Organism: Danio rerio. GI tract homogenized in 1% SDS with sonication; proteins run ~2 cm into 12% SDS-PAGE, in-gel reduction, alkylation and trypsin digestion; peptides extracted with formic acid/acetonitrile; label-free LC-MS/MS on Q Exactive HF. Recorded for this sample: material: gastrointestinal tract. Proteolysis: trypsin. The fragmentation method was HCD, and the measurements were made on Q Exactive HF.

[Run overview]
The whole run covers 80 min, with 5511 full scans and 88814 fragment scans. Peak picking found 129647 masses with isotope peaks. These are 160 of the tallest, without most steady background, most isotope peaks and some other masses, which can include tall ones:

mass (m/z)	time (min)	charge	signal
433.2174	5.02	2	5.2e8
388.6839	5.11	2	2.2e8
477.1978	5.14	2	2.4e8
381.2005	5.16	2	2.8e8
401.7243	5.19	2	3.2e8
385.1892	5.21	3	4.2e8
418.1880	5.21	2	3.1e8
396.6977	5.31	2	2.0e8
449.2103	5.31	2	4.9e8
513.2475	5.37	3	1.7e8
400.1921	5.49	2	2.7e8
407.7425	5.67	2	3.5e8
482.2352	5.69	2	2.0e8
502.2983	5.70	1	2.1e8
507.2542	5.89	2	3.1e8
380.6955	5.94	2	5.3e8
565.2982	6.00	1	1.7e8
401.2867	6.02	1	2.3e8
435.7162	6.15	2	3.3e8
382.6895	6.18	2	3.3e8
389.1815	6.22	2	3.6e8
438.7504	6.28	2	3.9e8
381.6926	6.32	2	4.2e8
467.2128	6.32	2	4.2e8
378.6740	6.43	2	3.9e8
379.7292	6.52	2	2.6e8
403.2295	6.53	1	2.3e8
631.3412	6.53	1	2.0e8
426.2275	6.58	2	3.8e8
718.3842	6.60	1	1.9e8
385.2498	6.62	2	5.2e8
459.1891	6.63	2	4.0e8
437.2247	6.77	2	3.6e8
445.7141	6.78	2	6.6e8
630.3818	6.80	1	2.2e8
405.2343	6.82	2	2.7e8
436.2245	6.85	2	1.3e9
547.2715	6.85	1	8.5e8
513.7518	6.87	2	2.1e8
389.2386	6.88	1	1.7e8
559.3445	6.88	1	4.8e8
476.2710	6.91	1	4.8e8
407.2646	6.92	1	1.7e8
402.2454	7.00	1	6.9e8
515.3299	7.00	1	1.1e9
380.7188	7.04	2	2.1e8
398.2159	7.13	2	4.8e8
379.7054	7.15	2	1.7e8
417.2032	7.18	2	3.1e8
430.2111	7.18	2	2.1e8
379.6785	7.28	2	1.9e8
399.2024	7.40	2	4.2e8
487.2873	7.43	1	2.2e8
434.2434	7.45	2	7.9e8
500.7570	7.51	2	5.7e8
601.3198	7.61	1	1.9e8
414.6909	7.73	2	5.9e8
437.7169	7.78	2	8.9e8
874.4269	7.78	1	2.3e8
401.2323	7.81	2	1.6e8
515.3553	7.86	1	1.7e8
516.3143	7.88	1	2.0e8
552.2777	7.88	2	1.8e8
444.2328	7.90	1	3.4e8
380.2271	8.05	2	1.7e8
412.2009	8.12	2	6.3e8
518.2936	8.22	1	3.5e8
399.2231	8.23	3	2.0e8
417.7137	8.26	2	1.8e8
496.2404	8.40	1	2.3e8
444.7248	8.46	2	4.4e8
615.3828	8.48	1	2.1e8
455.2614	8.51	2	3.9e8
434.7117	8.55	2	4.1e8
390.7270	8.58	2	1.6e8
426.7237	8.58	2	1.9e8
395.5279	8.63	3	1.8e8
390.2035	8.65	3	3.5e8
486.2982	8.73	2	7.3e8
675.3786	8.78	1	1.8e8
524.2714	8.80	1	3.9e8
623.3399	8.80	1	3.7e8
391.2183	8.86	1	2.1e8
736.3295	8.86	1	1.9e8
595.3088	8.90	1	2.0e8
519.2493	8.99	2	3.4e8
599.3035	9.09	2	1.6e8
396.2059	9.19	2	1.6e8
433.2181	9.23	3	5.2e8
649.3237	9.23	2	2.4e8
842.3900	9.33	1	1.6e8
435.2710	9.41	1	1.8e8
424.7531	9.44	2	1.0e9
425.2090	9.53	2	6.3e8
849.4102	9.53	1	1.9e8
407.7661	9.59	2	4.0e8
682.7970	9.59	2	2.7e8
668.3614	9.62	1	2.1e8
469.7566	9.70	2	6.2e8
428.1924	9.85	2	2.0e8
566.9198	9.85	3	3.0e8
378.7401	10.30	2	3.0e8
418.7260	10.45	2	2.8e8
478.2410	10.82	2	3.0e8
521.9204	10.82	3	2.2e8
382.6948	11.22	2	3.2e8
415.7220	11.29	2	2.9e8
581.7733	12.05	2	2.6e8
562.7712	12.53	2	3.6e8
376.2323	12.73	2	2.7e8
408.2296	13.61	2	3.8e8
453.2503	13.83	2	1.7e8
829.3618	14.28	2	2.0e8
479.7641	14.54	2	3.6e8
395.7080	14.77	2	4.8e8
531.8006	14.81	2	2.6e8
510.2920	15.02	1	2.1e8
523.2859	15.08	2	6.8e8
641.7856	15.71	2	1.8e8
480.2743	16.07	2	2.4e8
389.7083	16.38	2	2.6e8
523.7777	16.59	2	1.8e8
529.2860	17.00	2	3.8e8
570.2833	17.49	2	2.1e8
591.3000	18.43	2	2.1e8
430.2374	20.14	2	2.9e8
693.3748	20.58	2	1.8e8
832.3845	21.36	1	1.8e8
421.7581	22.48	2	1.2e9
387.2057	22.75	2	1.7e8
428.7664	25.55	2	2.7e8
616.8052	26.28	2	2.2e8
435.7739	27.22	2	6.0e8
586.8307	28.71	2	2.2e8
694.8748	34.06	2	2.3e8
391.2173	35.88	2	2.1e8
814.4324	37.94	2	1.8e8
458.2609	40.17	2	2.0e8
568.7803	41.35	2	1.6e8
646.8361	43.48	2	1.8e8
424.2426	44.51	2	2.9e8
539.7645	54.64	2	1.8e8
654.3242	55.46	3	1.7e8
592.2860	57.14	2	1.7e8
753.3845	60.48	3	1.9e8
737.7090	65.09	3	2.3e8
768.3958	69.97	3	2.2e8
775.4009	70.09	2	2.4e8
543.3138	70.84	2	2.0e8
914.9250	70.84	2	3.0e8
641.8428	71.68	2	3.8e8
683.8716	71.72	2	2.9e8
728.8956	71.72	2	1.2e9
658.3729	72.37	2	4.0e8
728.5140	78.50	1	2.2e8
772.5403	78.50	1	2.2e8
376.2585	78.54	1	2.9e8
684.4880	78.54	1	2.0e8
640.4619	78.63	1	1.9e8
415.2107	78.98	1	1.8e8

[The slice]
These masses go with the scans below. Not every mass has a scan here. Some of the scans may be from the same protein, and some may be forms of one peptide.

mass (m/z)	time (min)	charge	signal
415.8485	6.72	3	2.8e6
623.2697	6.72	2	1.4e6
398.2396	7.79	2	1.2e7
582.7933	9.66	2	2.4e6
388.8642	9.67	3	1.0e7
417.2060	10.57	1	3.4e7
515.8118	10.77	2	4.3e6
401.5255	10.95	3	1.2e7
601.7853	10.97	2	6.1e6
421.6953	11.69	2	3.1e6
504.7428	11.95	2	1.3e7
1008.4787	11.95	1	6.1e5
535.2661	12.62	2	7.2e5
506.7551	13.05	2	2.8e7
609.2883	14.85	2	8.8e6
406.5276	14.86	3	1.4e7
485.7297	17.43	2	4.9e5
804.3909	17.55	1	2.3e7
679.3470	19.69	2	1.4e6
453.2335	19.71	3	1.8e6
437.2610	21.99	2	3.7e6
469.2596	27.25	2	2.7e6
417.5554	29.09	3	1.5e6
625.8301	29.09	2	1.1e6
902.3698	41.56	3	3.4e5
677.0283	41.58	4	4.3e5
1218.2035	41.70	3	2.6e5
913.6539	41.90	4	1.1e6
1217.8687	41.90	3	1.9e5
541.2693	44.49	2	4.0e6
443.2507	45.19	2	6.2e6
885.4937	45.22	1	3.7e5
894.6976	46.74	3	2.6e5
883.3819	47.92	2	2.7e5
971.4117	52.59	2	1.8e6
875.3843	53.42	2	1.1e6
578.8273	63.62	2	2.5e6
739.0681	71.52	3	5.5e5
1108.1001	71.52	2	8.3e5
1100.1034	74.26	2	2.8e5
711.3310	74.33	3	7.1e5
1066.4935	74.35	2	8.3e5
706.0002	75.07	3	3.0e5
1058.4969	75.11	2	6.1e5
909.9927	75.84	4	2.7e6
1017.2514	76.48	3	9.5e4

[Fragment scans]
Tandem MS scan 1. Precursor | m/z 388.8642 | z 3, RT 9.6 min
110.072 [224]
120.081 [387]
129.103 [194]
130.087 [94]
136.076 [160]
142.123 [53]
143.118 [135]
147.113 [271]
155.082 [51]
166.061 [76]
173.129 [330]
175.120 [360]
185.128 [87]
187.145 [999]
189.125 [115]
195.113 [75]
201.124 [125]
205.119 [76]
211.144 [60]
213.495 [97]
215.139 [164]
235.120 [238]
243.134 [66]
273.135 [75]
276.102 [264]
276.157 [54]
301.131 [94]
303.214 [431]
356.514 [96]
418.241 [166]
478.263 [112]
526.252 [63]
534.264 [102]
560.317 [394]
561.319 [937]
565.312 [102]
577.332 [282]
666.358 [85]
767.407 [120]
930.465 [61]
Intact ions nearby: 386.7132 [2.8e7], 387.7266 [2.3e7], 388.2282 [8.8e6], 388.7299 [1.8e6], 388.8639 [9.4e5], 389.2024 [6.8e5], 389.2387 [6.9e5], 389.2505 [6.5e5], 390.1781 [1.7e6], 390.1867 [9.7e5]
ID: PHYTTFDKR [99%]
Source protein: Zonadhesin, like isoform X1 (zanl, A0AC58FX22)
Peak assignments: 175.12 = y1; 303.21 = y2; 418.24 = y3; 565.31 = y4; 666.36 = y5; 767.41 = y6; 930.47 = y7; 534.26 = y8^2; 356.51 = y8^3; 235.12 = b2; 110.07 = imm H; 120.08 = imm F; 136.08 = imm Y

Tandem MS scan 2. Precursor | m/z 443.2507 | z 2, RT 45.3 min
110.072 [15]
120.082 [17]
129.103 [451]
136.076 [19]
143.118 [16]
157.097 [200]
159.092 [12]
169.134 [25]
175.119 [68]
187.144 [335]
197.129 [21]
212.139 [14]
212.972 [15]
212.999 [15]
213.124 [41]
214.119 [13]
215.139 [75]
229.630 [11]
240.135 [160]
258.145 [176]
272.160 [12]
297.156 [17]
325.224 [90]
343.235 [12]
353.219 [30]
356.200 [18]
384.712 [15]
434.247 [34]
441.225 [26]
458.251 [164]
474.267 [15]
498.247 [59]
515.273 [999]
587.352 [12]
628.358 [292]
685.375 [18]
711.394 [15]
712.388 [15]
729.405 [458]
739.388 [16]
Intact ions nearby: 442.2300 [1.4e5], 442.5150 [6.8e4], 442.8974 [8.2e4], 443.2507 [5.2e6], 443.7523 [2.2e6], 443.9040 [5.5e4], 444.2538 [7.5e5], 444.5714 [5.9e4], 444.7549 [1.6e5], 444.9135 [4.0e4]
ID: GVTIGPWR [99%]
Source protein: Zonadhesin, like isoform X1 (zanl, A0AC58FX22)
Peak assignments: 175.12 = y1; 458.25 = y3; 515.27 = y4; 628.36 = y5; 729.41 = y6; 157.10 = b2; 258.15 = b3; 441.23 = y3-NH3; 498.25 = y4-NH3; 356.20 = y6-H2O^2; 240.14 = b3-H2O; 353.22 = b4-H2O; 129.10 = a2; 434.25 = parent-H2O^2; 187.14 = TI-CO internal; 197.13 = TI-H2O internal; 215.14 = TI internal; 272.16 = TIG internal; 159.09 = imm W

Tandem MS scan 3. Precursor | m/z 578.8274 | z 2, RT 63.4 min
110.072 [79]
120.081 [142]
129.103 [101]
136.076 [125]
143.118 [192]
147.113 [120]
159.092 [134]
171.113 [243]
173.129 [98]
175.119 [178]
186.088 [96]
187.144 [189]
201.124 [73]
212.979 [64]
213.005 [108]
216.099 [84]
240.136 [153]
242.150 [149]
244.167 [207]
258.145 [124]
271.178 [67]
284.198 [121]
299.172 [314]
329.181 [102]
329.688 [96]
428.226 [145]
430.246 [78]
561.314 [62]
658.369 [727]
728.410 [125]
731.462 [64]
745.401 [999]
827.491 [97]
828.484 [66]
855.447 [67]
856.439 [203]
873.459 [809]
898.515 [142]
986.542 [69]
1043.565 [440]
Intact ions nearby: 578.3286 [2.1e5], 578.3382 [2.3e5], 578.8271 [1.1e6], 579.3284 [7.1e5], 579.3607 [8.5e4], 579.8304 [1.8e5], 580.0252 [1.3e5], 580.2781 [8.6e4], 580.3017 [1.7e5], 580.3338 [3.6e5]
ID: IGIQSPSWLR [99%]
Source protein: Zonadhesin, like isoform X1 (zanl, A0AC58FX22)
Peak assignments: 175.12 = y1; 561.31 = y4; 658.37 = y5; 329.69 = y5^2; 745.40 = y6; 873.46 = y7; 986.54 = y8; 1043.57 = y9; 171.11 = b2; 284.20 = b3; 271.18 = y2-NH3; 855.45 = y7-H2O; 856.44 = y7-NH3; 428.23 = y7-H2O^2; 143.12 = a2; 216.10 = QS internal; 242.15 = IQ internal; 299.17 = GIQ internal; 329.18 = IQS internal; 159.09 = imm W

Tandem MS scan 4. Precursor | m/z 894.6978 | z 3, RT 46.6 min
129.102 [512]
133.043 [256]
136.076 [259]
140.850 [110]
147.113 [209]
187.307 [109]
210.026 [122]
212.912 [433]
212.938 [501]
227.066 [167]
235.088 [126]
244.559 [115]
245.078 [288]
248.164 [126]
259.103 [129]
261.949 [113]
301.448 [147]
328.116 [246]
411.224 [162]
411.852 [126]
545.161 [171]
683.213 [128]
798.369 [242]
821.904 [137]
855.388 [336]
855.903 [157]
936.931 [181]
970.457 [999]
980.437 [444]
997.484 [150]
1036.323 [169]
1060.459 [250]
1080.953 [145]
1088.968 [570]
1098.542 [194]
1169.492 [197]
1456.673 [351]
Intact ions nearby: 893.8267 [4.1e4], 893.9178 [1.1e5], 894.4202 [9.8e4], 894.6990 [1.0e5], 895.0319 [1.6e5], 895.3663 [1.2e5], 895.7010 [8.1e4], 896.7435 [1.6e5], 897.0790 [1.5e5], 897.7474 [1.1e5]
ID: EDTC(cam)GC(cam)SYNGNYYKPGEEFYTK [99%]
Source protein: Zonadhesin, like isoform X1 (zanl, A0AC58FX22)
Peak assignments: 147.11 = y1; 248.16 = y2; 411.22 = y3; 970.46 = y8; 1098.54 = y9; 798.37 = y13^2; 855.39 = y14^2; 936.93 = y15^2; 980.44 = y16^2; 1060.46 = y17^2; 1088.97 = y18^2; 245.08 = b2; 129.10 = y1-H2O; 227.07 = b2-H2O; 328.12 = b3-H2O; 545.16 = b5-H2O; 133.04 = imm C(cam); 136.08 = imm Y

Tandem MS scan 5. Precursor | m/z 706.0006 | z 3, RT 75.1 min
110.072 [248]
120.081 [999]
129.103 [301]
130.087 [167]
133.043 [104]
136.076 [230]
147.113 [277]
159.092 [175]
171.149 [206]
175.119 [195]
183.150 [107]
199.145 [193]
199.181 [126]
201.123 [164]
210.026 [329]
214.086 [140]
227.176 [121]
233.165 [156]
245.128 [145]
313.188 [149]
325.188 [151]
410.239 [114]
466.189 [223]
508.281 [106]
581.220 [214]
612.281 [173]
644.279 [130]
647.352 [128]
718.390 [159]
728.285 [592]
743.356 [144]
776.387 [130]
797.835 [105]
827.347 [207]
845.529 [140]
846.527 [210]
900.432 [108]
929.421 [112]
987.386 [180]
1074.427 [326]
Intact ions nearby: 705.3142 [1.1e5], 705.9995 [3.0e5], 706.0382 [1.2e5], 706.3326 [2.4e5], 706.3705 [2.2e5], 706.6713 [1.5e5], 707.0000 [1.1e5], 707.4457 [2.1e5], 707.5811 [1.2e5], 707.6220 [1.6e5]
ID: VVNPLPFFQSC(cam)VFDMC(cam)R [99%]
Source protein: Zonadhesin, like isoform X1 (zanl, A0AC58FX22)
Peak assignments: 175.12 = y1; 466.19 = y3; 581.22 = y4; 728.29 = y5; 827.35 = y6; 987.39 = y7; 1074.43 = y8; 199.15 = b2; 313.19 = b3; 410.24 = b4; 171.15 = a2; 245.13 = PF internal; 325.19 = NPL internal; 120.08 = imm F; 133.04 = imm C(cam)

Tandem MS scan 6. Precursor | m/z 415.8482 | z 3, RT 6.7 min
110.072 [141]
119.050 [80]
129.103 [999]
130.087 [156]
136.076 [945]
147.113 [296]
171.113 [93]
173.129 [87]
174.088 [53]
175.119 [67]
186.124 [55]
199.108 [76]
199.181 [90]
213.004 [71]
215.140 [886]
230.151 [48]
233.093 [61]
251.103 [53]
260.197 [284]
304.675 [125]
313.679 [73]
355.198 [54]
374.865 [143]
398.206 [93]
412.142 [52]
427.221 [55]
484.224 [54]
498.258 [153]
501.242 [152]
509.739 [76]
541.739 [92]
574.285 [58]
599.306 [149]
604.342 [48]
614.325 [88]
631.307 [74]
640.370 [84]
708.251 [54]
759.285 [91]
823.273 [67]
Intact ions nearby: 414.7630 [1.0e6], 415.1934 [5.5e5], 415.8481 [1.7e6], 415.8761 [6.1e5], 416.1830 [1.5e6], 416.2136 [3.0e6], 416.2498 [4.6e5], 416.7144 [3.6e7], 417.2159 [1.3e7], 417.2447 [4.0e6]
ID: YDGNHHM(ox)DIK [90%]
Source protein: Zonadhesin, like isoform X1 (zanl, A0AC58FX22)
Peak assignments: 147.11 = y1; 260.20 = y2; 484.22 = y8^2; 541.74 = y9^2; 129.10 = y1-H2O; 130.09 = y1-NH3; 509.74 = y9-CH4SO^2; 251.10 = a2; 110.07 = imm H; 136.08 = imm Y

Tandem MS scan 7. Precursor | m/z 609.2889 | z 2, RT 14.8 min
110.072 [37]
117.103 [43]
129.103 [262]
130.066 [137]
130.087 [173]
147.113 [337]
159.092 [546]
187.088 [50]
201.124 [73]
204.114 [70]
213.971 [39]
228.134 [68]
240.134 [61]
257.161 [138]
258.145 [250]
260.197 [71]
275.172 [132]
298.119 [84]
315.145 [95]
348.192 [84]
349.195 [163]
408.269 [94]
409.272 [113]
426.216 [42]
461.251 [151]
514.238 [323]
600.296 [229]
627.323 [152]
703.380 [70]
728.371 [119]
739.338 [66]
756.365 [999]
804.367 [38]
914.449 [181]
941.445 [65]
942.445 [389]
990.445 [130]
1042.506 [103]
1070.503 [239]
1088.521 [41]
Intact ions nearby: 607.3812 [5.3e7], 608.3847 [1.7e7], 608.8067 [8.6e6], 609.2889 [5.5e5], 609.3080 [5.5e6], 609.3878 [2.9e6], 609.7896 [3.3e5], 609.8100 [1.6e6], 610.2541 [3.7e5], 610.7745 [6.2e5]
ID: VQWDGNHYAK [90%]
Source protein: Zonadhesin, like isoform X1 (zanl, A0AC58FX22)
Peak assignments: 147.11 = y1; 804.37 = y7; 990.45 = y8; 228.13 = b2; 129.10 = y1-H2O; 130.09 = y1-NH3; 201.12 = y2-NH3; 110.07 = imm H; 159.09 = imm W

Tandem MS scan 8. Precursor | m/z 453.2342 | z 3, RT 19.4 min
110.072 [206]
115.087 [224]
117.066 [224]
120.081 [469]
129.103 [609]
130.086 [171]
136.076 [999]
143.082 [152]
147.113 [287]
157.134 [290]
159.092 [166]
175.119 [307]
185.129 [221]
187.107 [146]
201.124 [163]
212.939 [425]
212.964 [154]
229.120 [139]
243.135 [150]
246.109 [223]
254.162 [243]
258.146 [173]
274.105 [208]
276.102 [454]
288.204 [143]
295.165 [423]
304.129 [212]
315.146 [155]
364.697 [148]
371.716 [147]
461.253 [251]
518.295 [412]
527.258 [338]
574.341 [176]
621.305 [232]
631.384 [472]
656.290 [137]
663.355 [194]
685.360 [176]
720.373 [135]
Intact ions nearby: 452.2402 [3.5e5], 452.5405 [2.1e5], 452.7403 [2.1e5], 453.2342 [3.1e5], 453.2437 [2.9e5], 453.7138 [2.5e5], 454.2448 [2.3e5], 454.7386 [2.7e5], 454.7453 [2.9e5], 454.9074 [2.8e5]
ID: RPGSEEQLWQK [99%]
Source protein: Zonadhesin, like isoform X1 (zanl, A0AC58FX22)
Peak assignments: 147.11 = y1; 461.25 = y3; 574.34 = y4; 254.16 = b2; 527.26 = b5; 129.10 = y1-H2O; 130.09 = y1-NH3; 258.15 = y2-NH3; 685.36 = y5-NH3; 274.11 = GSE internal; 159.09 = imm W

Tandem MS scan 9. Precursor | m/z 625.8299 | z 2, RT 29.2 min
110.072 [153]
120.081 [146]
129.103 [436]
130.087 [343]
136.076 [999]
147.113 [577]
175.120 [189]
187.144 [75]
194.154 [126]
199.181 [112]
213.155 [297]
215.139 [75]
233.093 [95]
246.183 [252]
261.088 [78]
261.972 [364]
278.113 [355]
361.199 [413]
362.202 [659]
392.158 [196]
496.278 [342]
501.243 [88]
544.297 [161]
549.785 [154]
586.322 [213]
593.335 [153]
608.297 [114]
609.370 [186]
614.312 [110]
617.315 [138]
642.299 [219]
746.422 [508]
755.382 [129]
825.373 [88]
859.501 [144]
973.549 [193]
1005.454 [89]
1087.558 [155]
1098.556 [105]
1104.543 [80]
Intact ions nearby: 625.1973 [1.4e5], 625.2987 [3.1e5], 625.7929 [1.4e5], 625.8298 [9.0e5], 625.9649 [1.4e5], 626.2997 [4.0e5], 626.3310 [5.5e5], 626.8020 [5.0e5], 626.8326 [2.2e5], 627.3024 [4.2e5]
ID: YNNLHISYVK [99%]
Source protein: Zonadhesin, like isoform X1 (zanl, A0AC58FX22)
Peak assignments: 147.11 = y1; 246.18 = y2; 496.28 = y4; 609.37 = y5; 746.42 = y6; 859.50 = y7; 973.55 = y8; 544.30 = y9^2; 278.11 = b2; 392.16 = b3; 642.30 = b5; 755.38 = b6; 1104.54 = b9; 129.10 = y1-H2O; 130.09 = y1-NH3; 261.09 = b2-NH3; 825.37 = b7-NH3; 617.32 = parent-NH3^2; 501.24 = HISY internal; 110.07 = imm H; 136.08 = imm Y

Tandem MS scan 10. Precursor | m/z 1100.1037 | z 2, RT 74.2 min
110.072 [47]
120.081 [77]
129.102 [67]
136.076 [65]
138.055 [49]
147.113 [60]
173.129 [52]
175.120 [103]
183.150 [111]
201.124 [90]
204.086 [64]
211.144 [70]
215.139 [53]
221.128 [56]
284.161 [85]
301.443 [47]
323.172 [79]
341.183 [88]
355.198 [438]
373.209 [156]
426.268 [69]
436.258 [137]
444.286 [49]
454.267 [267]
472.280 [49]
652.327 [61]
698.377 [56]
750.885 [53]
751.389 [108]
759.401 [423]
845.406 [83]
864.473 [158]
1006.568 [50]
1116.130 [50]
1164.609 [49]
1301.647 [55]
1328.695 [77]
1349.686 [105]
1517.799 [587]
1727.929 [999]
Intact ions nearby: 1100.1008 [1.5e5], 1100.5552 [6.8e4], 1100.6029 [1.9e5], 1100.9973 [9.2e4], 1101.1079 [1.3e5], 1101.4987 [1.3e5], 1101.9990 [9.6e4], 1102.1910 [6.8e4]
ID: ASITVPIPAGQTAQIVFQAMR [90%]
Source protein: Zonadhesin, like isoform X1 (zanl, A0AC58FX22)
Peak assignments: 175.12 = y1; 652.33 = y5; 751.39 = y6; 864.47 = y7; 1164.61 = y10; 1349.69 = y12; 1517.80 = y14; 759.40 = y14^2; 1727.93 = y16; 373.21 = b4; 472.28 = b5; 750.89 = y14-NH3^2; 355.20 = b4-H2O; 454.27 = b5-H2O; 444.29 = a5; 173.13 = SI-CO internal; 183.15 = PI-CO internal; 201.12 = SI internal; 211.14 = PI internal; 215.14 = IT internal; 436.26 = PIPAG internal; 120.08 = imm F

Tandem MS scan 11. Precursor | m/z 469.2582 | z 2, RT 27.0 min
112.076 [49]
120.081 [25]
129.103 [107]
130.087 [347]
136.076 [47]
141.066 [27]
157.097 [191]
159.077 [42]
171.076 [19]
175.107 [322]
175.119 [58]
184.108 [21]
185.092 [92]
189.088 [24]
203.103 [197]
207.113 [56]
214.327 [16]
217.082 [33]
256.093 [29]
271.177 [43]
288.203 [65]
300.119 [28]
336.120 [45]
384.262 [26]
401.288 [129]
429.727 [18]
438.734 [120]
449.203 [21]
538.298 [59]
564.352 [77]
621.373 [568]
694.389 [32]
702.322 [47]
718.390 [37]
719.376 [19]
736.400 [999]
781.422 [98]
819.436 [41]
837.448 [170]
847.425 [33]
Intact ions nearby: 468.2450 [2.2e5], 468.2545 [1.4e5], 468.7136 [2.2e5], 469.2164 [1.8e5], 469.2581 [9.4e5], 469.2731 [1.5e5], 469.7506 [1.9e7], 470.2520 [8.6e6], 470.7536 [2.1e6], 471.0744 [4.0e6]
ID: GVSGVSYLR [99%]
Source protein: a variant or close relative of Zonadhesin, like isoform X1 (zanl, A0AC58FX22)
Peak assignments: 175.12 = y1; 288.20 = y2; 538.30 = y4; 694.39 = y6; 781.42 = y7; 157.10 = b2; 271.18 = y2-NH3; 129.10 = a2; 136.08 = imm Y
Apparently also in the isolation window: TTDGYLLR, 2+, precursor 469.75. Ions: 203.10 = b2; 401.29 = y3; 564.35 = y4; 621.37 = y5; 736.40 = y6; 837.45 = y7

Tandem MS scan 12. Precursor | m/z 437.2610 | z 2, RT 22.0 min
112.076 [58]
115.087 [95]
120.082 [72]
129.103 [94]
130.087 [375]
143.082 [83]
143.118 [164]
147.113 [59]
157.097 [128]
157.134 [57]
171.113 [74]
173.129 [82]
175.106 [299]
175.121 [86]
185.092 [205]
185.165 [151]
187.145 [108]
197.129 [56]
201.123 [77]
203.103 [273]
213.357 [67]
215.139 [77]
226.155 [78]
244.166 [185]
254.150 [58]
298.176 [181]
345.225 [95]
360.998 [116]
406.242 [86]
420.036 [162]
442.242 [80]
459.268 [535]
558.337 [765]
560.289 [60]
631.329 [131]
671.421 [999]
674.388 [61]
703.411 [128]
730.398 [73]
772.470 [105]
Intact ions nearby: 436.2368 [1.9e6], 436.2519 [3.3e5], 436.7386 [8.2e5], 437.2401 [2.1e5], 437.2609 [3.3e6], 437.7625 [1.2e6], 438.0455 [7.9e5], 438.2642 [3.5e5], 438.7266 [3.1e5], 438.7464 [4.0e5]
ID: TTLVNGLR [99%]
Source protein: Zonadhesin, like isoform X1 (zanl, A0AC58FX22)
Peak assignments: 175.12 = y1; 345.23 = y3; 459.27 = y4; 558.34 = y5; 671.42 = y6; 772.47 = y7; 203.10 = b2; 442.24 = y4-NH3; 185.09 = b2-H2O; 298.18 = b3-H2O; 175.11 = a2; 143.12 = GL-CO internal; 171.11 = GL internal; 187.15 = TL-CO internal; 197.13 = TL-H2O internal; 215.14 = TL internal

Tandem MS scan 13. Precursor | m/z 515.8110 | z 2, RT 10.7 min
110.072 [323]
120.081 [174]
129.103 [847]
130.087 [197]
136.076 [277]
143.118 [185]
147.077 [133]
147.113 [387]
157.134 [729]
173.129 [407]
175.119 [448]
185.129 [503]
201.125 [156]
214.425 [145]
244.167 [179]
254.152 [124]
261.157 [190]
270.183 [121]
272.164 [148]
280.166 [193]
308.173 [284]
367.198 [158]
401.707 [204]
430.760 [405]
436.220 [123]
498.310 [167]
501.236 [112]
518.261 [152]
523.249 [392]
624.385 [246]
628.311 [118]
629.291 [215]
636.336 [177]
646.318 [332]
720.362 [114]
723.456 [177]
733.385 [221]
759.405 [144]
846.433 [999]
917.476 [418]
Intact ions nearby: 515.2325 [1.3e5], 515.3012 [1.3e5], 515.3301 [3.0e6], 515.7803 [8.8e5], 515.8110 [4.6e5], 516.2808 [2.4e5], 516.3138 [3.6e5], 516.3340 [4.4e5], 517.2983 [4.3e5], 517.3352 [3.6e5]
ID: AVHVHALGVK [99%]
Source protein: Zonadhesin, like isoform X1 (zanl, A0AC58FX22)
Peak assignments: 147.11 = y1; 244.17 = y5^2; 624.39 = y6; 723.46 = y7; 430.76 = y8^2; 308.17 = b3; 129.10 = y1-H2O; 130.09 = y1-NH3; 143.12 = a2; 270.18 = LGV internal; 110.07 = imm H

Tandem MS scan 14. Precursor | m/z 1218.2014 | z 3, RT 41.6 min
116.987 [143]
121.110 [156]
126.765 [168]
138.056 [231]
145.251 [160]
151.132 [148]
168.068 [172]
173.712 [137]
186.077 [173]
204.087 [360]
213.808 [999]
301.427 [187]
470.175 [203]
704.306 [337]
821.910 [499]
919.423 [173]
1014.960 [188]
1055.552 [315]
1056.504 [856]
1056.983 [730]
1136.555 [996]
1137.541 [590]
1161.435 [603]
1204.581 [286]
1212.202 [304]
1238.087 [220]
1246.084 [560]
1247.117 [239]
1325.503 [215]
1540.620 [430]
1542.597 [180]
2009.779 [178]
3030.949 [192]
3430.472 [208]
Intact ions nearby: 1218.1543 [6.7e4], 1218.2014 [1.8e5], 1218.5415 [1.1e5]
ID: EDEDATC(cam)KPDPGPQPPC(cam)DPVLEGEVSKPENC(cam)GK at M+1 [60%]
Source protein: Zonadhesin, like isoform X1 (zanl, A0AC58FX22), if the peptide is right
Peak assignments: 704.31 = y6; 919.42 = y8; 1204.58 = y11; 821.91 = y15^2; 1056.50 = y19^2; 1246.08 = y23^2; 1161.44 = b10; 1540.62 = b14; 2009.78 = b18; 3430.47 = b31-H2O; 1212.20 = parent-NH3^3

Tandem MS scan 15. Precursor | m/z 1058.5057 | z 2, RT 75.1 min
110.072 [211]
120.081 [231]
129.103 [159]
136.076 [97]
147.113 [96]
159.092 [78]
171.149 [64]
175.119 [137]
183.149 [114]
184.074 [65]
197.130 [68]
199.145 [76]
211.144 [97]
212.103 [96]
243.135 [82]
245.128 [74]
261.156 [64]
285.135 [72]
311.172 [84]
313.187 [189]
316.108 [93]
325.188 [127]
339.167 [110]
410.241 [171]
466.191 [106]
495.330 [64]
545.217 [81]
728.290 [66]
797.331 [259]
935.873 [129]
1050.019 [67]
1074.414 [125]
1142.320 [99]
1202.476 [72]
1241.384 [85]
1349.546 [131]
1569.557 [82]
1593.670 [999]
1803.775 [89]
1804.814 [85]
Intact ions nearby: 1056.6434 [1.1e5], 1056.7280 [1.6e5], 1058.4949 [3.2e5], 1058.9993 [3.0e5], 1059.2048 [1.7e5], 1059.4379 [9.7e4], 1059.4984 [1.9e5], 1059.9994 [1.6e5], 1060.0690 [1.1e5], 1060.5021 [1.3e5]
Same neutral mass as scan 5, at another charge and at about the same time. Shared peaks include that scan's b2, b3, b4, y1, y3, y5 and y8.
ID: VVNPLPFFQSC(cam)VFDMC(cam)R [90%]
Source protein: Zonadhesin, like isoform X1 (zanl, A0AC58FX22)
Peak assignments: 175.12 = y1; 466.19 = y3; 728.29 = y5; 1074.41 = y8; 1202.48 = y9; 1349.55 = y10; 1593.67 = y12; 797.33 = y12^2; 199.15 = b2; 313.19 = b3; 410.24 = b4; 171.15 = a2; 183.15 = PL-CO internal; 211.14 = PL internal; 212.10 = NP internal; 245.13 = PF internal; 311.17 = VNP internal; 325.19 = NPL internal; 120.08 = imm F

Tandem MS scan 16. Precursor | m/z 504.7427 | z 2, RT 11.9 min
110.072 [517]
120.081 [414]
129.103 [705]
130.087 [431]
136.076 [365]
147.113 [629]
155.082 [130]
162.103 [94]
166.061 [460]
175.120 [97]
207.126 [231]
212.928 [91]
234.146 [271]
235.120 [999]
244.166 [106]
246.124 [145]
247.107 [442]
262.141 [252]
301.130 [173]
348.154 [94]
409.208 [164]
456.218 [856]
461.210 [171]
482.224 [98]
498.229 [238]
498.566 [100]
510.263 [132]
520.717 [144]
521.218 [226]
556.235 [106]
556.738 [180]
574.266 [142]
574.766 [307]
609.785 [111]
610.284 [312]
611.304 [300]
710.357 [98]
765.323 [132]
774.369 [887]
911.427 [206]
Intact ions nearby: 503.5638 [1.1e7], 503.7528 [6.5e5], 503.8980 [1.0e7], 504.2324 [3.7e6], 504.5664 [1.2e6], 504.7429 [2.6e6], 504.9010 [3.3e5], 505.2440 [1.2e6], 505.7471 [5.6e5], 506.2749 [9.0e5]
Compared with scan 1, this peptide measures about 156.10 Da lighter. Shared peaks include that scan's b2. Moved by the same mass: scan 1's y2 to 147.11 (y1 here), y3 to 262.14 (y2 here), y4 to 409.21 (y3 here), y5 to 510.26 (y4 here), y6 to 611.30 (y5 here).
ID: PHYTTFDK [99%]
Source protein: Zonadhesin, like isoform X1 (zanl, A0AC58FX22)
Peak assignments: 147.11 = y1; 262.14 = y2; 409.21 = y3; 510.26 = y4; 611.30 = y5; 774.37 = y6; 911.43 = y7; 456.22 = y7^2; 235.12 = b2; 129.10 = y1-H2O; 130.09 = y1-NH3; 207.13 = a2; 301.13 = HY internal; 110.07 = imm H; 120.08 = imm F; 136.08 = imm Y

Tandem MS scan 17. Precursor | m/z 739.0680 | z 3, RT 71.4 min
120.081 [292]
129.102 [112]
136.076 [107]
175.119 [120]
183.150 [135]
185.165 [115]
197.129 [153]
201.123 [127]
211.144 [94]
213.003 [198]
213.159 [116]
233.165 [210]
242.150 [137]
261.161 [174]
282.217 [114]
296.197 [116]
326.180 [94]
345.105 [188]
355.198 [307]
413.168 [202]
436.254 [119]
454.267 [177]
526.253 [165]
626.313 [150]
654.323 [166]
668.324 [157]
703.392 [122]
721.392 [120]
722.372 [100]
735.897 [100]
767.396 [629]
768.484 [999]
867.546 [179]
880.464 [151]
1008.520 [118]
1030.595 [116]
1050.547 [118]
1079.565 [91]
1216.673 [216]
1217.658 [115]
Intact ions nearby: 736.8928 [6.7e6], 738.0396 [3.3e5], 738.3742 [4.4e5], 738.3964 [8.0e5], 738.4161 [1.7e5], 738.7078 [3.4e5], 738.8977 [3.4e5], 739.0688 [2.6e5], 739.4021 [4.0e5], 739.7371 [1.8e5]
Relative to scan 10, the neutral mass is about 15.99 Da heavier. Recurring here: that scan's y1. Shifted by that mass: that scan's y5 to 668.32, y6 to 767.40, y7 to 880.46.
ID: ASITVPIPAGQTAQIVFQAM(ox)R [90%]
Source protein: Zonadhesin, like isoform X1 (zanl, A0AC58FX22)
Peak assignments: 175.12 = y1; 668.32 = y5; 767.40 = y6; 880.46 = y7; 1008.52 = y8; 1079.57 = y9; 703.39 = y6-CH4SO; 355.20 = b4-H2O; 454.27 = b5-H2O; 436.25 = PIPAG internal; 120.08 = imm F

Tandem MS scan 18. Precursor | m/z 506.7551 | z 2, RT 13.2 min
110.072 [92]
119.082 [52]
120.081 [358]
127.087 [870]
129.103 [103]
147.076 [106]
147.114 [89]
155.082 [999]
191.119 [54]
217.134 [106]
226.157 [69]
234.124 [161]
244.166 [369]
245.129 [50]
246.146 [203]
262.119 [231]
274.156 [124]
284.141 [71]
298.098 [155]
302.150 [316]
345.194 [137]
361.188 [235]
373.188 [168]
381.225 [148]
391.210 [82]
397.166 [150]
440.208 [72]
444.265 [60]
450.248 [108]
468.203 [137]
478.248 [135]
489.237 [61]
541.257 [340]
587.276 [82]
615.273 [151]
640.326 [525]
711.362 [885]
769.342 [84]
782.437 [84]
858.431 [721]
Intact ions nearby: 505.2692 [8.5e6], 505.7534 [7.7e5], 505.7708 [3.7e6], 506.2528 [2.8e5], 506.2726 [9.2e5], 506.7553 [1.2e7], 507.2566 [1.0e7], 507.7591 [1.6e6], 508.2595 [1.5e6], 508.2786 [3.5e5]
ID: GPFAVC(cam)HPK [99%]
Source protein: Zonadhesin, like isoform X1 (zanl, A0AC58FX22)
Peak assignments: 147.11 = y1; 244.17 = y2; 381.23 = y3; 541.26 = y4; 640.33 = y5; 711.36 = y6; 858.43 = y7; 478.25 = y8^2; 155.08 = b2; 302.15 = b3; 373.19 = b4; 769.34 = b7; 129.10 = y1-H2O; 226.16 = y2-H2O; 284.14 = b3-H2O; 127.09 = a2; 274.16 = a3; 345.19 = a4; 217.13 = PF-CO internal; 245.13 = PF internal; 298.10 = C(cam)H internal; 397.17 = VC(cam)H internal; 468.20 = AVC(cam)H internal; 110.07 = imm H; 120.08 = imm F

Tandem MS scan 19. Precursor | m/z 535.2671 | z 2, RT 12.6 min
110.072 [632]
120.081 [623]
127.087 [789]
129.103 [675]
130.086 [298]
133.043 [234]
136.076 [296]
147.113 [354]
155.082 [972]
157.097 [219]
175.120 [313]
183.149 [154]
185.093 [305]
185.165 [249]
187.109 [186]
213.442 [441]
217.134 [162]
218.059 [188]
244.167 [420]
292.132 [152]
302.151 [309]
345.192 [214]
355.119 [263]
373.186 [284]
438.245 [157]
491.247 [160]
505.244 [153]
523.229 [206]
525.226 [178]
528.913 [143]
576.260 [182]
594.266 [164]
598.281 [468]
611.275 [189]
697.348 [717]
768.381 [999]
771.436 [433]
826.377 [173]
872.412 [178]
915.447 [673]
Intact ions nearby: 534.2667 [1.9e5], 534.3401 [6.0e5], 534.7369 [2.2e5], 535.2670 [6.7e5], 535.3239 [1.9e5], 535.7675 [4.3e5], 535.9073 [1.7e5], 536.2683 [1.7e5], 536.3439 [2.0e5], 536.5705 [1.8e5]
Relative to scan 18, the neutral mass is about 57.02 Da heavier. Recurring here: that scan's b2, b3, b4, y1 and y2. Shifted by that mass: scan 18's b7 to 826.38, y3 to 438.25, y4 to 598.28, y5 to 697.35, y6 to 768.38.
ID: GPFAVC(cam)H(cam)PK [90%]
Source protein: Zonadhesin, like isoform X1 (zanl, A0AC58FX22)
Peak assignments: 147.11 = y1; 244.17 = y2; 438.25 = y3; 598.28 = y4; 697.35 = y5; 768.38 = y6; 915.45 = y7; 155.08 = b2; 302.15 = b3; 373.19 = b4; 826.38 = b7; 129.10 = y1-H2O; 130.09 = y1-NH3; 127.09 = a2; 345.19 = a4; 355.12 = C(cam)H(cam) internal; 525.23 = AVC(cam)H(cam) internal; 110.07 = imm H; 120.08 = imm F; 133.04 = imm C(cam)

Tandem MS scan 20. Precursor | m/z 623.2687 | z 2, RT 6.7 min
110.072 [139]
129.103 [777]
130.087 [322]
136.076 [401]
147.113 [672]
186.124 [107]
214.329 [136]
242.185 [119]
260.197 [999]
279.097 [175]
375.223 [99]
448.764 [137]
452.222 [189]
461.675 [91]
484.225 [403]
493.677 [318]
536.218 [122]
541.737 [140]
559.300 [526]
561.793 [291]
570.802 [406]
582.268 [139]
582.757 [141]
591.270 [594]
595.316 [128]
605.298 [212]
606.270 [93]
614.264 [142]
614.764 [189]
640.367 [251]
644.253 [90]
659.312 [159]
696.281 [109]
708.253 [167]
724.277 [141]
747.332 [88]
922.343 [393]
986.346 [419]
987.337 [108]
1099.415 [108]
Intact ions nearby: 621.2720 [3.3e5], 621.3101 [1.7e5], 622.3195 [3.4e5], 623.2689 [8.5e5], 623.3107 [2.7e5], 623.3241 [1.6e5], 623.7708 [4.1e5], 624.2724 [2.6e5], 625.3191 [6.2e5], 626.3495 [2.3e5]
The same neutral mass as scan 6, at another charge and at about the same time. Shared peaks include that scan's y1, y2, y8^2 and y9^2.
ID: YDGNHHM(ox)DIK [99%]
Source protein: Zonadhesin, like isoform X1 (zanl, A0AC58FX22)
Peak assignments: 147.11 = y1; 260.20 = y2; 375.22 = y3; 659.31 = y5; 484.23 = y8^2; 541.74 = y9^2; 279.10 = b2; 724.28 = b6; 986.35 = b8; 493.68 = b8^2; 1099.42 = b9; 129.10 = y1-H2O; 130.09 = y1-NH3; 242.19 = y2-H2O; 595.32 = y5-CH4SO; 452.22 = y8-CH4SO^2; 922.34 = b8-CH4SO; 696.28 = a6; 591.27 = parent-CH4SO^2; 614.26 = parent-H2O^2; 614.76 = parent-NH3^2; 110.07 = imm H; 136.08 = imm Y

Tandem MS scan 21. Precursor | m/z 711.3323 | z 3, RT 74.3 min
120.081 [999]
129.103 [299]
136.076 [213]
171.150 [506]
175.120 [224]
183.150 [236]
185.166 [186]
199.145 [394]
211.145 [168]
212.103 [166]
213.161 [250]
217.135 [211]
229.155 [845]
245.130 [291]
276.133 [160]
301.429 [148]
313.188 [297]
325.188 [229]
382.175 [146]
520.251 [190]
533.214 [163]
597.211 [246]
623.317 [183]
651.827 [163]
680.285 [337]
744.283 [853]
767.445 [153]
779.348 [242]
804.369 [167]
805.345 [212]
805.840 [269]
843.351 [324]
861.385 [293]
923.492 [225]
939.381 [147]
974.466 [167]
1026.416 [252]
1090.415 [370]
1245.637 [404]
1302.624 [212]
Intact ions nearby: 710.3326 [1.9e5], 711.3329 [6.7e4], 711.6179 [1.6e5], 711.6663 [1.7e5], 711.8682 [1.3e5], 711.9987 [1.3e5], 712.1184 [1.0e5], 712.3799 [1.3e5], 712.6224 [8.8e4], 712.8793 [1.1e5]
Relative to scan 15, the neutral mass is about 15.98 Da heavier. Shared peaks include that scan's b2, b3 and y1. Moved by the same mass: that scan's y5 to 744.28, y8 to 1090.42.
ID: VVNPLPFFQSC(cam)VFDM(ox)C(cam)R [99%]
Source protein: Zonadhesin, like isoform X1 (zanl, A0AC58FX22)
Peak assignments: 175.12 = y1; 597.21 = y4; 744.28 = y5; 843.35 = y6; 1090.42 = y8; 199.15 = b2; 313.19 = b3; 767.45 = b7; 533.21 = y4-CH4SO; 680.29 = y5-CH4SO; 779.35 = y6-CH4SO; 939.38 = y7-CH4SO; 1026.42 = y8-CH4SO; 171.15 = a2; 325.19 = NPL internal; 120.08 = imm F

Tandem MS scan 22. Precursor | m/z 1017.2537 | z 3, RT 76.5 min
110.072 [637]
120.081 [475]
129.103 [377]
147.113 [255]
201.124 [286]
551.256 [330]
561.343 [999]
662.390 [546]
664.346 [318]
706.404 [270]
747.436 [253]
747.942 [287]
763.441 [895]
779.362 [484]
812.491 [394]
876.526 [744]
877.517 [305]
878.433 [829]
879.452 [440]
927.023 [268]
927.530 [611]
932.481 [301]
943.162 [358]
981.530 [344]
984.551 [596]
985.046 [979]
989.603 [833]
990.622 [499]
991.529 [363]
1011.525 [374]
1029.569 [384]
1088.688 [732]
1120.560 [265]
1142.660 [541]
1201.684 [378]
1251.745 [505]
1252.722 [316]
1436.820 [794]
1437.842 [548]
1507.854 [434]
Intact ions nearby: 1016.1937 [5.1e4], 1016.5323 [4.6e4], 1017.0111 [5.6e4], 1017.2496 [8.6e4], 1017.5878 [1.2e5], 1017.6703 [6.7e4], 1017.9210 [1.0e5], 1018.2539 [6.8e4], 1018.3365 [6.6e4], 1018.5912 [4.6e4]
ID: VTLPHSPSPLISLSLAGQYVILTTPFGLK [90%]
Source protein: Zonadhesin, like isoform X1 (zanl, A0AC58FX22)
Peak assignments: 147.11 = y1; 561.34 = y5; 662.39 = y6; 763.44 = y7; 876.53 = y8; 989.60 = y9; 1088.69 = y10; 1251.75 = y11; 1436.82 = y13; 1507.85 = y14; 201.12 = b2; 1029.57 = b10; 1142.66 = b11; 981.53 = b19^2; 129.10 = y1-H2O; 706.40 = b14-H2O^2; 110.07 = imm H; 120.08 = imm F

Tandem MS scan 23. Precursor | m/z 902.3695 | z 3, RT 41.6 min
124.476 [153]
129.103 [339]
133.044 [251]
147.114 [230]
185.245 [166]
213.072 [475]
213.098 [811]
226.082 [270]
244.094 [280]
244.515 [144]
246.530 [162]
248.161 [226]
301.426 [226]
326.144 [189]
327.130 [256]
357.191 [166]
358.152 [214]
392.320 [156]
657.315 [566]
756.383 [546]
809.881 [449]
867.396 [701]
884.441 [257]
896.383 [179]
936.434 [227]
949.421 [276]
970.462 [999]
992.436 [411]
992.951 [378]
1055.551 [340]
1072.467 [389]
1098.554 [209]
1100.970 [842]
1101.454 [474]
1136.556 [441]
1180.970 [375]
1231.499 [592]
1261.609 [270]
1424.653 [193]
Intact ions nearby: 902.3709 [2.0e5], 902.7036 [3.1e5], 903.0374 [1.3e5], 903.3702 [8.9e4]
ID: ENTC(cam)GC(cam)SYN(deam)GHYYKPGEEFYTK [98%]
Source protein: Zonadhesin, like isoform X1 (zanl, A0AC58FX22)
Peak assignments: 147.11 = y1; 248.16 = y2; 970.46 = y8; 1098.55 = y9; 1261.61 = y10; 1424.65 = y11; 809.88 = y13^2; 867.40 = y14^2; 992.44 = y16^2; 1072.47 = y17^2; 1100.97 = y18^2; 1180.97 = y19^2; 1231.50 = y20^2; 244.09 = b2; 129.10 = y1-H2O; 226.08 = b2-H2O; 327.13 = b3-H2O; 896.38 = parent-H2O^3; 358.15 = GHY internal; 133.04 = imm C(cam)

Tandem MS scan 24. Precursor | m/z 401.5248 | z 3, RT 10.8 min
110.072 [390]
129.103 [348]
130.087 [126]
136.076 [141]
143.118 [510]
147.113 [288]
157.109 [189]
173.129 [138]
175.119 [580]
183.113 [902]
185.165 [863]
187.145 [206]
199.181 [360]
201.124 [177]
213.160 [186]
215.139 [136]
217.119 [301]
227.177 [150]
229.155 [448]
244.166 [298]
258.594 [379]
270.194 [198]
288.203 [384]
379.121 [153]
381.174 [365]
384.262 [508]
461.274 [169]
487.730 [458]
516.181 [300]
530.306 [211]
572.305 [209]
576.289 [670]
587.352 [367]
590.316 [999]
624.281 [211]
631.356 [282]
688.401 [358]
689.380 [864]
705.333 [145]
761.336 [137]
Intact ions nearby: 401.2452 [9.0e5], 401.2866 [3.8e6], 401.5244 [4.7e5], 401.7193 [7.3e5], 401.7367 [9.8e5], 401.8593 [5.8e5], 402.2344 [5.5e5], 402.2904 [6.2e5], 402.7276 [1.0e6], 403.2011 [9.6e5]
ID: EVGGVHGC(cam)YPK [99%]
Source protein: Zonadhesin, like isoform X1 (zanl, A0AC58FX22)
Peak assignments: 147.11 = y1; 244.17 = y2; 624.28 = y5; 761.34 = y6; 381.17 = y6^2; 487.73 = y9^2; 129.10 = y1-H2O; 130.09 = y1-NH3; 201.12 = a2; 110.07 = imm H; 136.08 = imm Y

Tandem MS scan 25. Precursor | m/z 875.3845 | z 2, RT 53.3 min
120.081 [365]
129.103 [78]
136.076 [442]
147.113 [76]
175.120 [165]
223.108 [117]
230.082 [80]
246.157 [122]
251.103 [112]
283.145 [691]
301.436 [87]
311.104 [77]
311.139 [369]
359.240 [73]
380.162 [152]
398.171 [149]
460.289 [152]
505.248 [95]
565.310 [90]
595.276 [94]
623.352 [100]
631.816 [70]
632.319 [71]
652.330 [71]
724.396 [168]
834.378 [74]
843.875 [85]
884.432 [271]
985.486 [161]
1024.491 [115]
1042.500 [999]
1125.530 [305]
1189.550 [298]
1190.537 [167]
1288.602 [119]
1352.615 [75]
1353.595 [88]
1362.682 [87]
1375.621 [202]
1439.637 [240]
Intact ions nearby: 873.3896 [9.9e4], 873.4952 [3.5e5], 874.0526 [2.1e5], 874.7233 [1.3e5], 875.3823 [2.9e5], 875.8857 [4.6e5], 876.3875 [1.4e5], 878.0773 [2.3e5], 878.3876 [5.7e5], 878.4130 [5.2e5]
ID: FYSYM(ox)GTC(cam)TYTLAR [99%]
Source protein: Zonadhesin, like isoform X1 (zanl, A0AC58FX22)
Peak assignments: 175.12 = y1; 246.16 = y2; 359.24 = y3; 460.29 = y4; 623.35 = y5; 724.40 = y6; 884.43 = y7; 985.49 = y8; 1042.50 = y9; 1189.55 = y10; 595.28 = y10^2; 1352.62 = y11; 1439.64 = y12; 311.14 = b2; 398.17 = b3; 1024.49 = y9-H2O; 1288.60 = y11-CH4SO; 380.16 = b3-H2O; 283.15 = a2; 223.11 = YS-CO internal; 251.10 = YS internal; 311.10 = YM(ox) internal; 120.08 = imm F; 136.08 = imm Y

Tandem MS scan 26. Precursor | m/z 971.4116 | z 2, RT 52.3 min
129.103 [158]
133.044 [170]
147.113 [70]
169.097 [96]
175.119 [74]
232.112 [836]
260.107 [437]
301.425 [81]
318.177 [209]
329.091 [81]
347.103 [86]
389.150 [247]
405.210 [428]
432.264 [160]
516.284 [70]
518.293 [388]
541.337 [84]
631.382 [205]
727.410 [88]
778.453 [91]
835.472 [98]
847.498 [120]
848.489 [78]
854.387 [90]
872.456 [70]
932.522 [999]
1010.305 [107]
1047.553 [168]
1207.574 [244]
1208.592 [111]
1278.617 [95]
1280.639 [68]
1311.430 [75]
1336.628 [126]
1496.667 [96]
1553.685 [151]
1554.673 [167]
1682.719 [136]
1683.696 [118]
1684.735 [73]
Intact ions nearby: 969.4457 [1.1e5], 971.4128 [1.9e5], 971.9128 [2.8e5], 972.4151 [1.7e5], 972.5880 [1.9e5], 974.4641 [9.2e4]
ID: C(cam)VEGC(cam)EC(cam)DPGFILSGNK [99%]
Source protein: Zonadhesin, like isoform X1 (zanl, A0AC58FX22)
Peak assignments: 147.11 = y1; 318.18 = y3; 405.21 = y4; 518.29 = y5; 631.38 = y6; 778.45 = y7; 835.47 = y8; 932.52 = y9; 1047.55 = y10; 1207.57 = y11; 1336.63 = y12; 1496.67 = y13; 1553.69 = y14; 1682.72 = y15; 260.11 = b2; 389.15 = b3; 1010.31 = b8; 1311.43 = b11; 129.10 = y1-H2O; 133.04 = a1; 232.11 = a2; 329.09 = EGC(cam)-H2O internal; 347.10 = EGC(cam) internal

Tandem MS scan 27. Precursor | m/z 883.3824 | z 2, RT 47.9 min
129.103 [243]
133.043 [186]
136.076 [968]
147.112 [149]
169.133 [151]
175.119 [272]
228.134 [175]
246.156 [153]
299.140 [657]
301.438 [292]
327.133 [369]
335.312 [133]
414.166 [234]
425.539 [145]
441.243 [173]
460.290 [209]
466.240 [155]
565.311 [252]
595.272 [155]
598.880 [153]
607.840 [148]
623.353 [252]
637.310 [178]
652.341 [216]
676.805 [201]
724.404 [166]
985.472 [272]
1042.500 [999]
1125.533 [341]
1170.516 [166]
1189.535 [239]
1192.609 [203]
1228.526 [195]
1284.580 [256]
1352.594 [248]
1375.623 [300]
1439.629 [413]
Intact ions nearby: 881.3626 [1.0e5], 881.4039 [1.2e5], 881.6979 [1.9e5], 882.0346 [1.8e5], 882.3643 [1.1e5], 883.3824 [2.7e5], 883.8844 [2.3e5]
ID: YYSYM(ox)GTC(cam)TYTLAR [99%]
Source protein: Zonadhesin, like isoform X1 (zanl, A0AC58FX22)
Peak assignments: 175.12 = y1; 246.16 = y2; 460.29 = y4; 623.35 = y5; 724.40 = y6; 985.47 = y8; 1042.50 = y9; 1189.54 = y10; 595.27 = y10^2; 1352.59 = y11; 676.81 = y11^2; 1439.63 = y12; 327.13 = b2; 414.17 = b3; 1125.53 = y10-CH4SO; 299.14 = a2; 133.04 = imm C(cam); 136.08 = imm Y

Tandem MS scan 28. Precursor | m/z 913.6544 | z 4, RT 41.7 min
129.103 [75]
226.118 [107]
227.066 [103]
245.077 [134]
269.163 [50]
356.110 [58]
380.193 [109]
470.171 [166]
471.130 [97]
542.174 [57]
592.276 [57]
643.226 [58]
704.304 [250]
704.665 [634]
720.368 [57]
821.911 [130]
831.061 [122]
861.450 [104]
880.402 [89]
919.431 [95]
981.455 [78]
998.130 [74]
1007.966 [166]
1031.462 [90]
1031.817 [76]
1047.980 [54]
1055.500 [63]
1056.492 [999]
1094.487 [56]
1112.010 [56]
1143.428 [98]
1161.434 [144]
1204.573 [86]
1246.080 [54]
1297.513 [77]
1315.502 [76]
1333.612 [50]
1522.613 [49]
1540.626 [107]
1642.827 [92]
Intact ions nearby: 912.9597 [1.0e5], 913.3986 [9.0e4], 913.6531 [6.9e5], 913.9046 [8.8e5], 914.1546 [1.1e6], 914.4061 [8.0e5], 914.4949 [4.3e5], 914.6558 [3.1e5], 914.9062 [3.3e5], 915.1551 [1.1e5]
ID: EDEDATC(cam)KPDPGPQPPC(cam)DPVLEGEVSKPENC(cam)GK [90%]
Source protein: Zonadhesin, like isoform X1 (zanl, A0AC58FX22)
Peak assignments: 704.30 = y6; 919.43 = y8; 1204.57 = y11; 1333.61 = y12; 1642.83 = y15; 821.91 = y15^2; 1007.97 = y18^2; 1056.49 = y19^2; 704.67 = y19^3; 1246.08 = y23^2; 831.06 = y23^3; 245.08 = b2; 1161.43 = b10; 1315.50 = b12; 1540.63 = b14; 129.10 = y1-H2O; 1047.98 = y19-NH3^2; 1112.01 = y20-NH3^2; 227.07 = b2-H2O; 356.11 = b3-H2O; 542.17 = b5-H2O; 643.23 = b6-H2O; 1143.43 = b10-H2O; 1297.51 = b12-H2O; 1522.61 = b14-H2O; 226.12 = PQ internal; 380.19 = PGPQ internal; 470.17 = PPC(cam)D internal; 592.28 = PDPGPQ internal

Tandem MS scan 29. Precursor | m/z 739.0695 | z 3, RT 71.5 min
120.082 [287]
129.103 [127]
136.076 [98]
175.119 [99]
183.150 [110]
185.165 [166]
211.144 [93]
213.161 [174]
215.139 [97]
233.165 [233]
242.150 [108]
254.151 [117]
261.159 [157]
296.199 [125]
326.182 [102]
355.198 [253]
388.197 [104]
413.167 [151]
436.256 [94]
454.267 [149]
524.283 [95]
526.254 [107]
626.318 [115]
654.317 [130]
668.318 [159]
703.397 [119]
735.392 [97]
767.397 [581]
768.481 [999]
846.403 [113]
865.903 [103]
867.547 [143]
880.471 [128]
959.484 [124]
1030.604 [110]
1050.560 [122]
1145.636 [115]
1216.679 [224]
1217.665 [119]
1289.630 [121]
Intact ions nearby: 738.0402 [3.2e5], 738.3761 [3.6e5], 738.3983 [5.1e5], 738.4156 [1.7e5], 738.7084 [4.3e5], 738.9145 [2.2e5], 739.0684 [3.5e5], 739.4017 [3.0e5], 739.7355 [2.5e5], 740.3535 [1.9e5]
Same precursor as scan 17 and at about the same time. Shared peaks include that scan's y1, y5, y6 and y7.
ID: ASITVPIPAGQTAQIVFQAM(ox)R [60%]
Source protein: Zonadhesin, like isoform X1 (zanl, A0AC58FX22), if the peptide is right
Peak assignments: 175.12 = y1; 668.32 = y5; 767.40 = y6; 880.47 = y7; 254.15 = b3-H2O; 355.20 = b4-H2O; 454.27 = b5-H2O; 436.26 = PIPAG internal; 120.08 = imm F

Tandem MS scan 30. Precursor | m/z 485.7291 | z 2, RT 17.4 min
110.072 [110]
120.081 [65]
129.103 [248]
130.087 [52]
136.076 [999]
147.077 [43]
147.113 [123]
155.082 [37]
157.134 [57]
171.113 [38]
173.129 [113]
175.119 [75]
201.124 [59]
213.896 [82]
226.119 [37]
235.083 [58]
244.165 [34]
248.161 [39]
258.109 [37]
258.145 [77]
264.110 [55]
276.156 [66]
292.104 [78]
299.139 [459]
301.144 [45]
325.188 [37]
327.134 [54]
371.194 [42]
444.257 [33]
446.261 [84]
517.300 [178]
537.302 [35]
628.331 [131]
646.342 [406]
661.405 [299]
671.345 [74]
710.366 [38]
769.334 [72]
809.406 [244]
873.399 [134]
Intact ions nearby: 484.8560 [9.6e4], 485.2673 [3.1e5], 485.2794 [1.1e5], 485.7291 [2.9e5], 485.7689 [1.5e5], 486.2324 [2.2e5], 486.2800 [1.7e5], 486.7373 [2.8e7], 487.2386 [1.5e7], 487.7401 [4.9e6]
ID: PGEEFYTK [65%]
Source protein: Zonadhesin, like isoform X1 (zanl, A0AC58FX22), if the peptide is right
Peak assignments: 147.11 = y1; 248.16 = y2; 873.40 = y7; 155.08 = b2; 129.10 = y1-H2O; 130.09 = y1-NH3; 120.08 = imm F; 136.08 = imm Y

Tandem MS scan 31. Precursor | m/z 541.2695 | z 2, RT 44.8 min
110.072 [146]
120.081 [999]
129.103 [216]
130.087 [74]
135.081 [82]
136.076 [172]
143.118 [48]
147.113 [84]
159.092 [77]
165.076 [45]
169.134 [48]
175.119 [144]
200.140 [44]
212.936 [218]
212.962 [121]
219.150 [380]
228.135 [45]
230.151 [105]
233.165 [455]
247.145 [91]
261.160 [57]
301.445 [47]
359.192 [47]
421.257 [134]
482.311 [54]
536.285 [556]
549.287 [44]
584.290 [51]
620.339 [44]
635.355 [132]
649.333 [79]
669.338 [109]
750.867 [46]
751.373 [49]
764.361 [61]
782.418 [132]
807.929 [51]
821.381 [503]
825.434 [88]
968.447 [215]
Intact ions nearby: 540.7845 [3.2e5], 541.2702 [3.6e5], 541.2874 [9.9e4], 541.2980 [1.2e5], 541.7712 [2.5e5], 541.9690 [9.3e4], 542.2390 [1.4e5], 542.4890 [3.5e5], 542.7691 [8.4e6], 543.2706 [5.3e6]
ID: LFGDSWQTK [95%]
Source protein: Zonadhesin, like isoform X1 (zanl, A0AC58FX22)
Peak assignments: 147.11 = y1; 649.33 = y5; 764.36 = y6; 821.38 = y7; 968.45 = y8; 261.16 = b2; 129.10 = y1-H2O; 130.09 = y1-NH3; 230.15 = y2-H2O; 359.19 = y3-NH3; 233.17 = a2; 120.08 = imm F; 159.09 = imm W

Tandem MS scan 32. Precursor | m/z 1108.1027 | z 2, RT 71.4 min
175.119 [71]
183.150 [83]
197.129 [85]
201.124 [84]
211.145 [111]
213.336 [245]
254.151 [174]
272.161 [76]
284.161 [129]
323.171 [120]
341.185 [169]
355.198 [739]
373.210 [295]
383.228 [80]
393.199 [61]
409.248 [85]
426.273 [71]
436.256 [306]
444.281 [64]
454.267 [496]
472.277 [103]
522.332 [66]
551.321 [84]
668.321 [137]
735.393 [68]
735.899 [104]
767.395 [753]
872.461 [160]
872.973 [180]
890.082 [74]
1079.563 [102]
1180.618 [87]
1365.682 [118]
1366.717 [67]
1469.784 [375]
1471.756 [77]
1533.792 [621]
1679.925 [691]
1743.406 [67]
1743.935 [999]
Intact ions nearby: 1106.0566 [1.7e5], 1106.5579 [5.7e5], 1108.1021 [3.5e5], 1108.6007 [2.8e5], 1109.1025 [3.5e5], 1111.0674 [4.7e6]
Same neutral mass as scan 17, at another charge and at about the same time. Recurring here: scan 17's y1, y5, y6 and y9.
ID: ASITVPIPAGQTAQIVFQAM(ox)R [99%]
Source protein: Zonadhesin, like isoform X1 (zanl, A0AC58FX22)
Peak assignments: 175.12 = y1; 393.20 = y3; 668.32 = y5; 767.40 = y6; 1079.56 = y9; 1180.62 = y10; 1365.68 = y12; 1533.79 = y14; 1743.94 = y16; 872.46 = y16^2; 272.16 = b3; 373.21 = b4; 472.28 = b5; 1469.78 = y14-CH4SO; 1679.93 = y16-CH4SO; 254.15 = b3-H2O; 355.20 = b4-H2O; 454.27 = b5-H2O; 551.32 = b6-H2O; 444.28 = a5; 183.15 = PI-CO internal; 197.13 = VP internal; 201.12 = SI internal; 211.15 = PI internal; 436.26 = PIPAG internal

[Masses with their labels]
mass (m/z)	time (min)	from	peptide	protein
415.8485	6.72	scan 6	YDGNHHM(ox)DIK	zanl
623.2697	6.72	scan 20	YDGNHHM(ox)DIK	zanl
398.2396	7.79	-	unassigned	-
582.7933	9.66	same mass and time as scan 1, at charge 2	PHYTTFDKR	zanl
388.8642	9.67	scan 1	PHYTTFDKR	zanl
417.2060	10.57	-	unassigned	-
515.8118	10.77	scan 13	AVHVHALGVK	zanl
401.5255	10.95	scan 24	EVGGVHGC(cam)YPK	zanl
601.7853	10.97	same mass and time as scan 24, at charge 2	EVGGVHGC(cam)YPK	zanl
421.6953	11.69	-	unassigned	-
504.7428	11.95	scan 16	PHYTTFDK	zanl
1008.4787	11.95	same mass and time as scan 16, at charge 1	PHYTTFDK	zanl
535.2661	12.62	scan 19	GPFAVC(cam)H(cam)PK	zanl
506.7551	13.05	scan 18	GPFAVC(cam)HPK	zanl
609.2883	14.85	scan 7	VQWDGNHYAK	zanl
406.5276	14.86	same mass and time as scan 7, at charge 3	VQWDGNHYAK	zanl
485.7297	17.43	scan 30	PGEEFYTK (uncertain)	zanl, if the peptide is right
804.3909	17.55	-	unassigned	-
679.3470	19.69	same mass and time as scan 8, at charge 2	RPGSEEQLWQK	zanl
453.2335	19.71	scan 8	RPGSEEQLWQK	zanl
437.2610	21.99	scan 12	TTLVNGLR	zanl
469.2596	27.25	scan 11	GVSGVSYLR	a variant or close relative of zanl
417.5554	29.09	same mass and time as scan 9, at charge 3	YNNLHISYVK	zanl
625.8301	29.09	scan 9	YNNLHISYVK	zanl
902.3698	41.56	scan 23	ENTC(cam)GC(cam)SYN(deam)GHYYKPGEEFYTK	zanl
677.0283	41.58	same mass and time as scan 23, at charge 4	ENTC(cam)GC(cam)SYN(deam)GHYYKPGEEFYTK	zanl
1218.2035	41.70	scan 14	EDEDATC(cam)KPDPGPQPPC(cam)DPVLEGEVSKPENC(cam)GK at M+1 (uncertain)	zanl, if the peptide is right
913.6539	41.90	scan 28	EDEDATC(cam)KPDPGPQPPC(cam)DPVLEGEVSKPENC(cam)GK	zanl
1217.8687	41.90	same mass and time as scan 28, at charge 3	EDEDATC(cam)KPDPGPQPPC(cam)DPVLEGEVSKPENC(cam)GK	zanl
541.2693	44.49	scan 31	LFGDSWQTK	zanl
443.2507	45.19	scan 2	GVTIGPWR	zanl
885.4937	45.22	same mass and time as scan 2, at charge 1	GVTIGPWR	zanl
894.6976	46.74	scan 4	EDTC(cam)GC(cam)SYNGNYYKPGEEFYTK	zanl
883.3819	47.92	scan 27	YYSYM(ox)GTC(cam)TYTLAR	zanl
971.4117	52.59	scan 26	C(cam)VEGC(cam)EC(cam)DPGFILSGNK	zanl
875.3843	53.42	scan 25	FYSYM(ox)GTC(cam)TYTLAR	zanl
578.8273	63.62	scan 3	IGIQSPSWLR	zanl
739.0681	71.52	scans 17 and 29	ASITVPIPAGQTAQIVFQAM(ox)R	zanl
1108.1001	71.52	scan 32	ASITVPIPAGQTAQIVFQAM(ox)R	zanl
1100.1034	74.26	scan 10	ASITVPIPAGQTAQIVFQAMR	zanl
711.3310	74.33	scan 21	VVNPLPFFQSC(cam)VFDM(ox)C(cam)R	zanl
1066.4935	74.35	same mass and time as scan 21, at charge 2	VVNPLPFFQSC(cam)VFDM(ox)C(cam)R	zanl
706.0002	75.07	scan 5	VVNPLPFFQSC(cam)VFDMC(cam)R	zanl
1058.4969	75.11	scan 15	VVNPLPFFQSC(cam)VFDMC(cam)R	zanl
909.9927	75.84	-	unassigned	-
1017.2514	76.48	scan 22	VTLPHSPSPLISLSLAGQYVILTTPFGLK	zanl

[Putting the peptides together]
- Scans 1, 2, 3, 4, 5, 6, 7, 8, 9, 10, 11, 12, 13, 15, 16, 17, 18, 19, 20, 21, 22, 23, 24, 25, 26, 27, 28, 31 and 32: 23 peptides of Zonadhesin, like isoform X1 (zanl, A0AC58FX22) or of its close relatives. Scans 14, 29 and 30 may belong here too.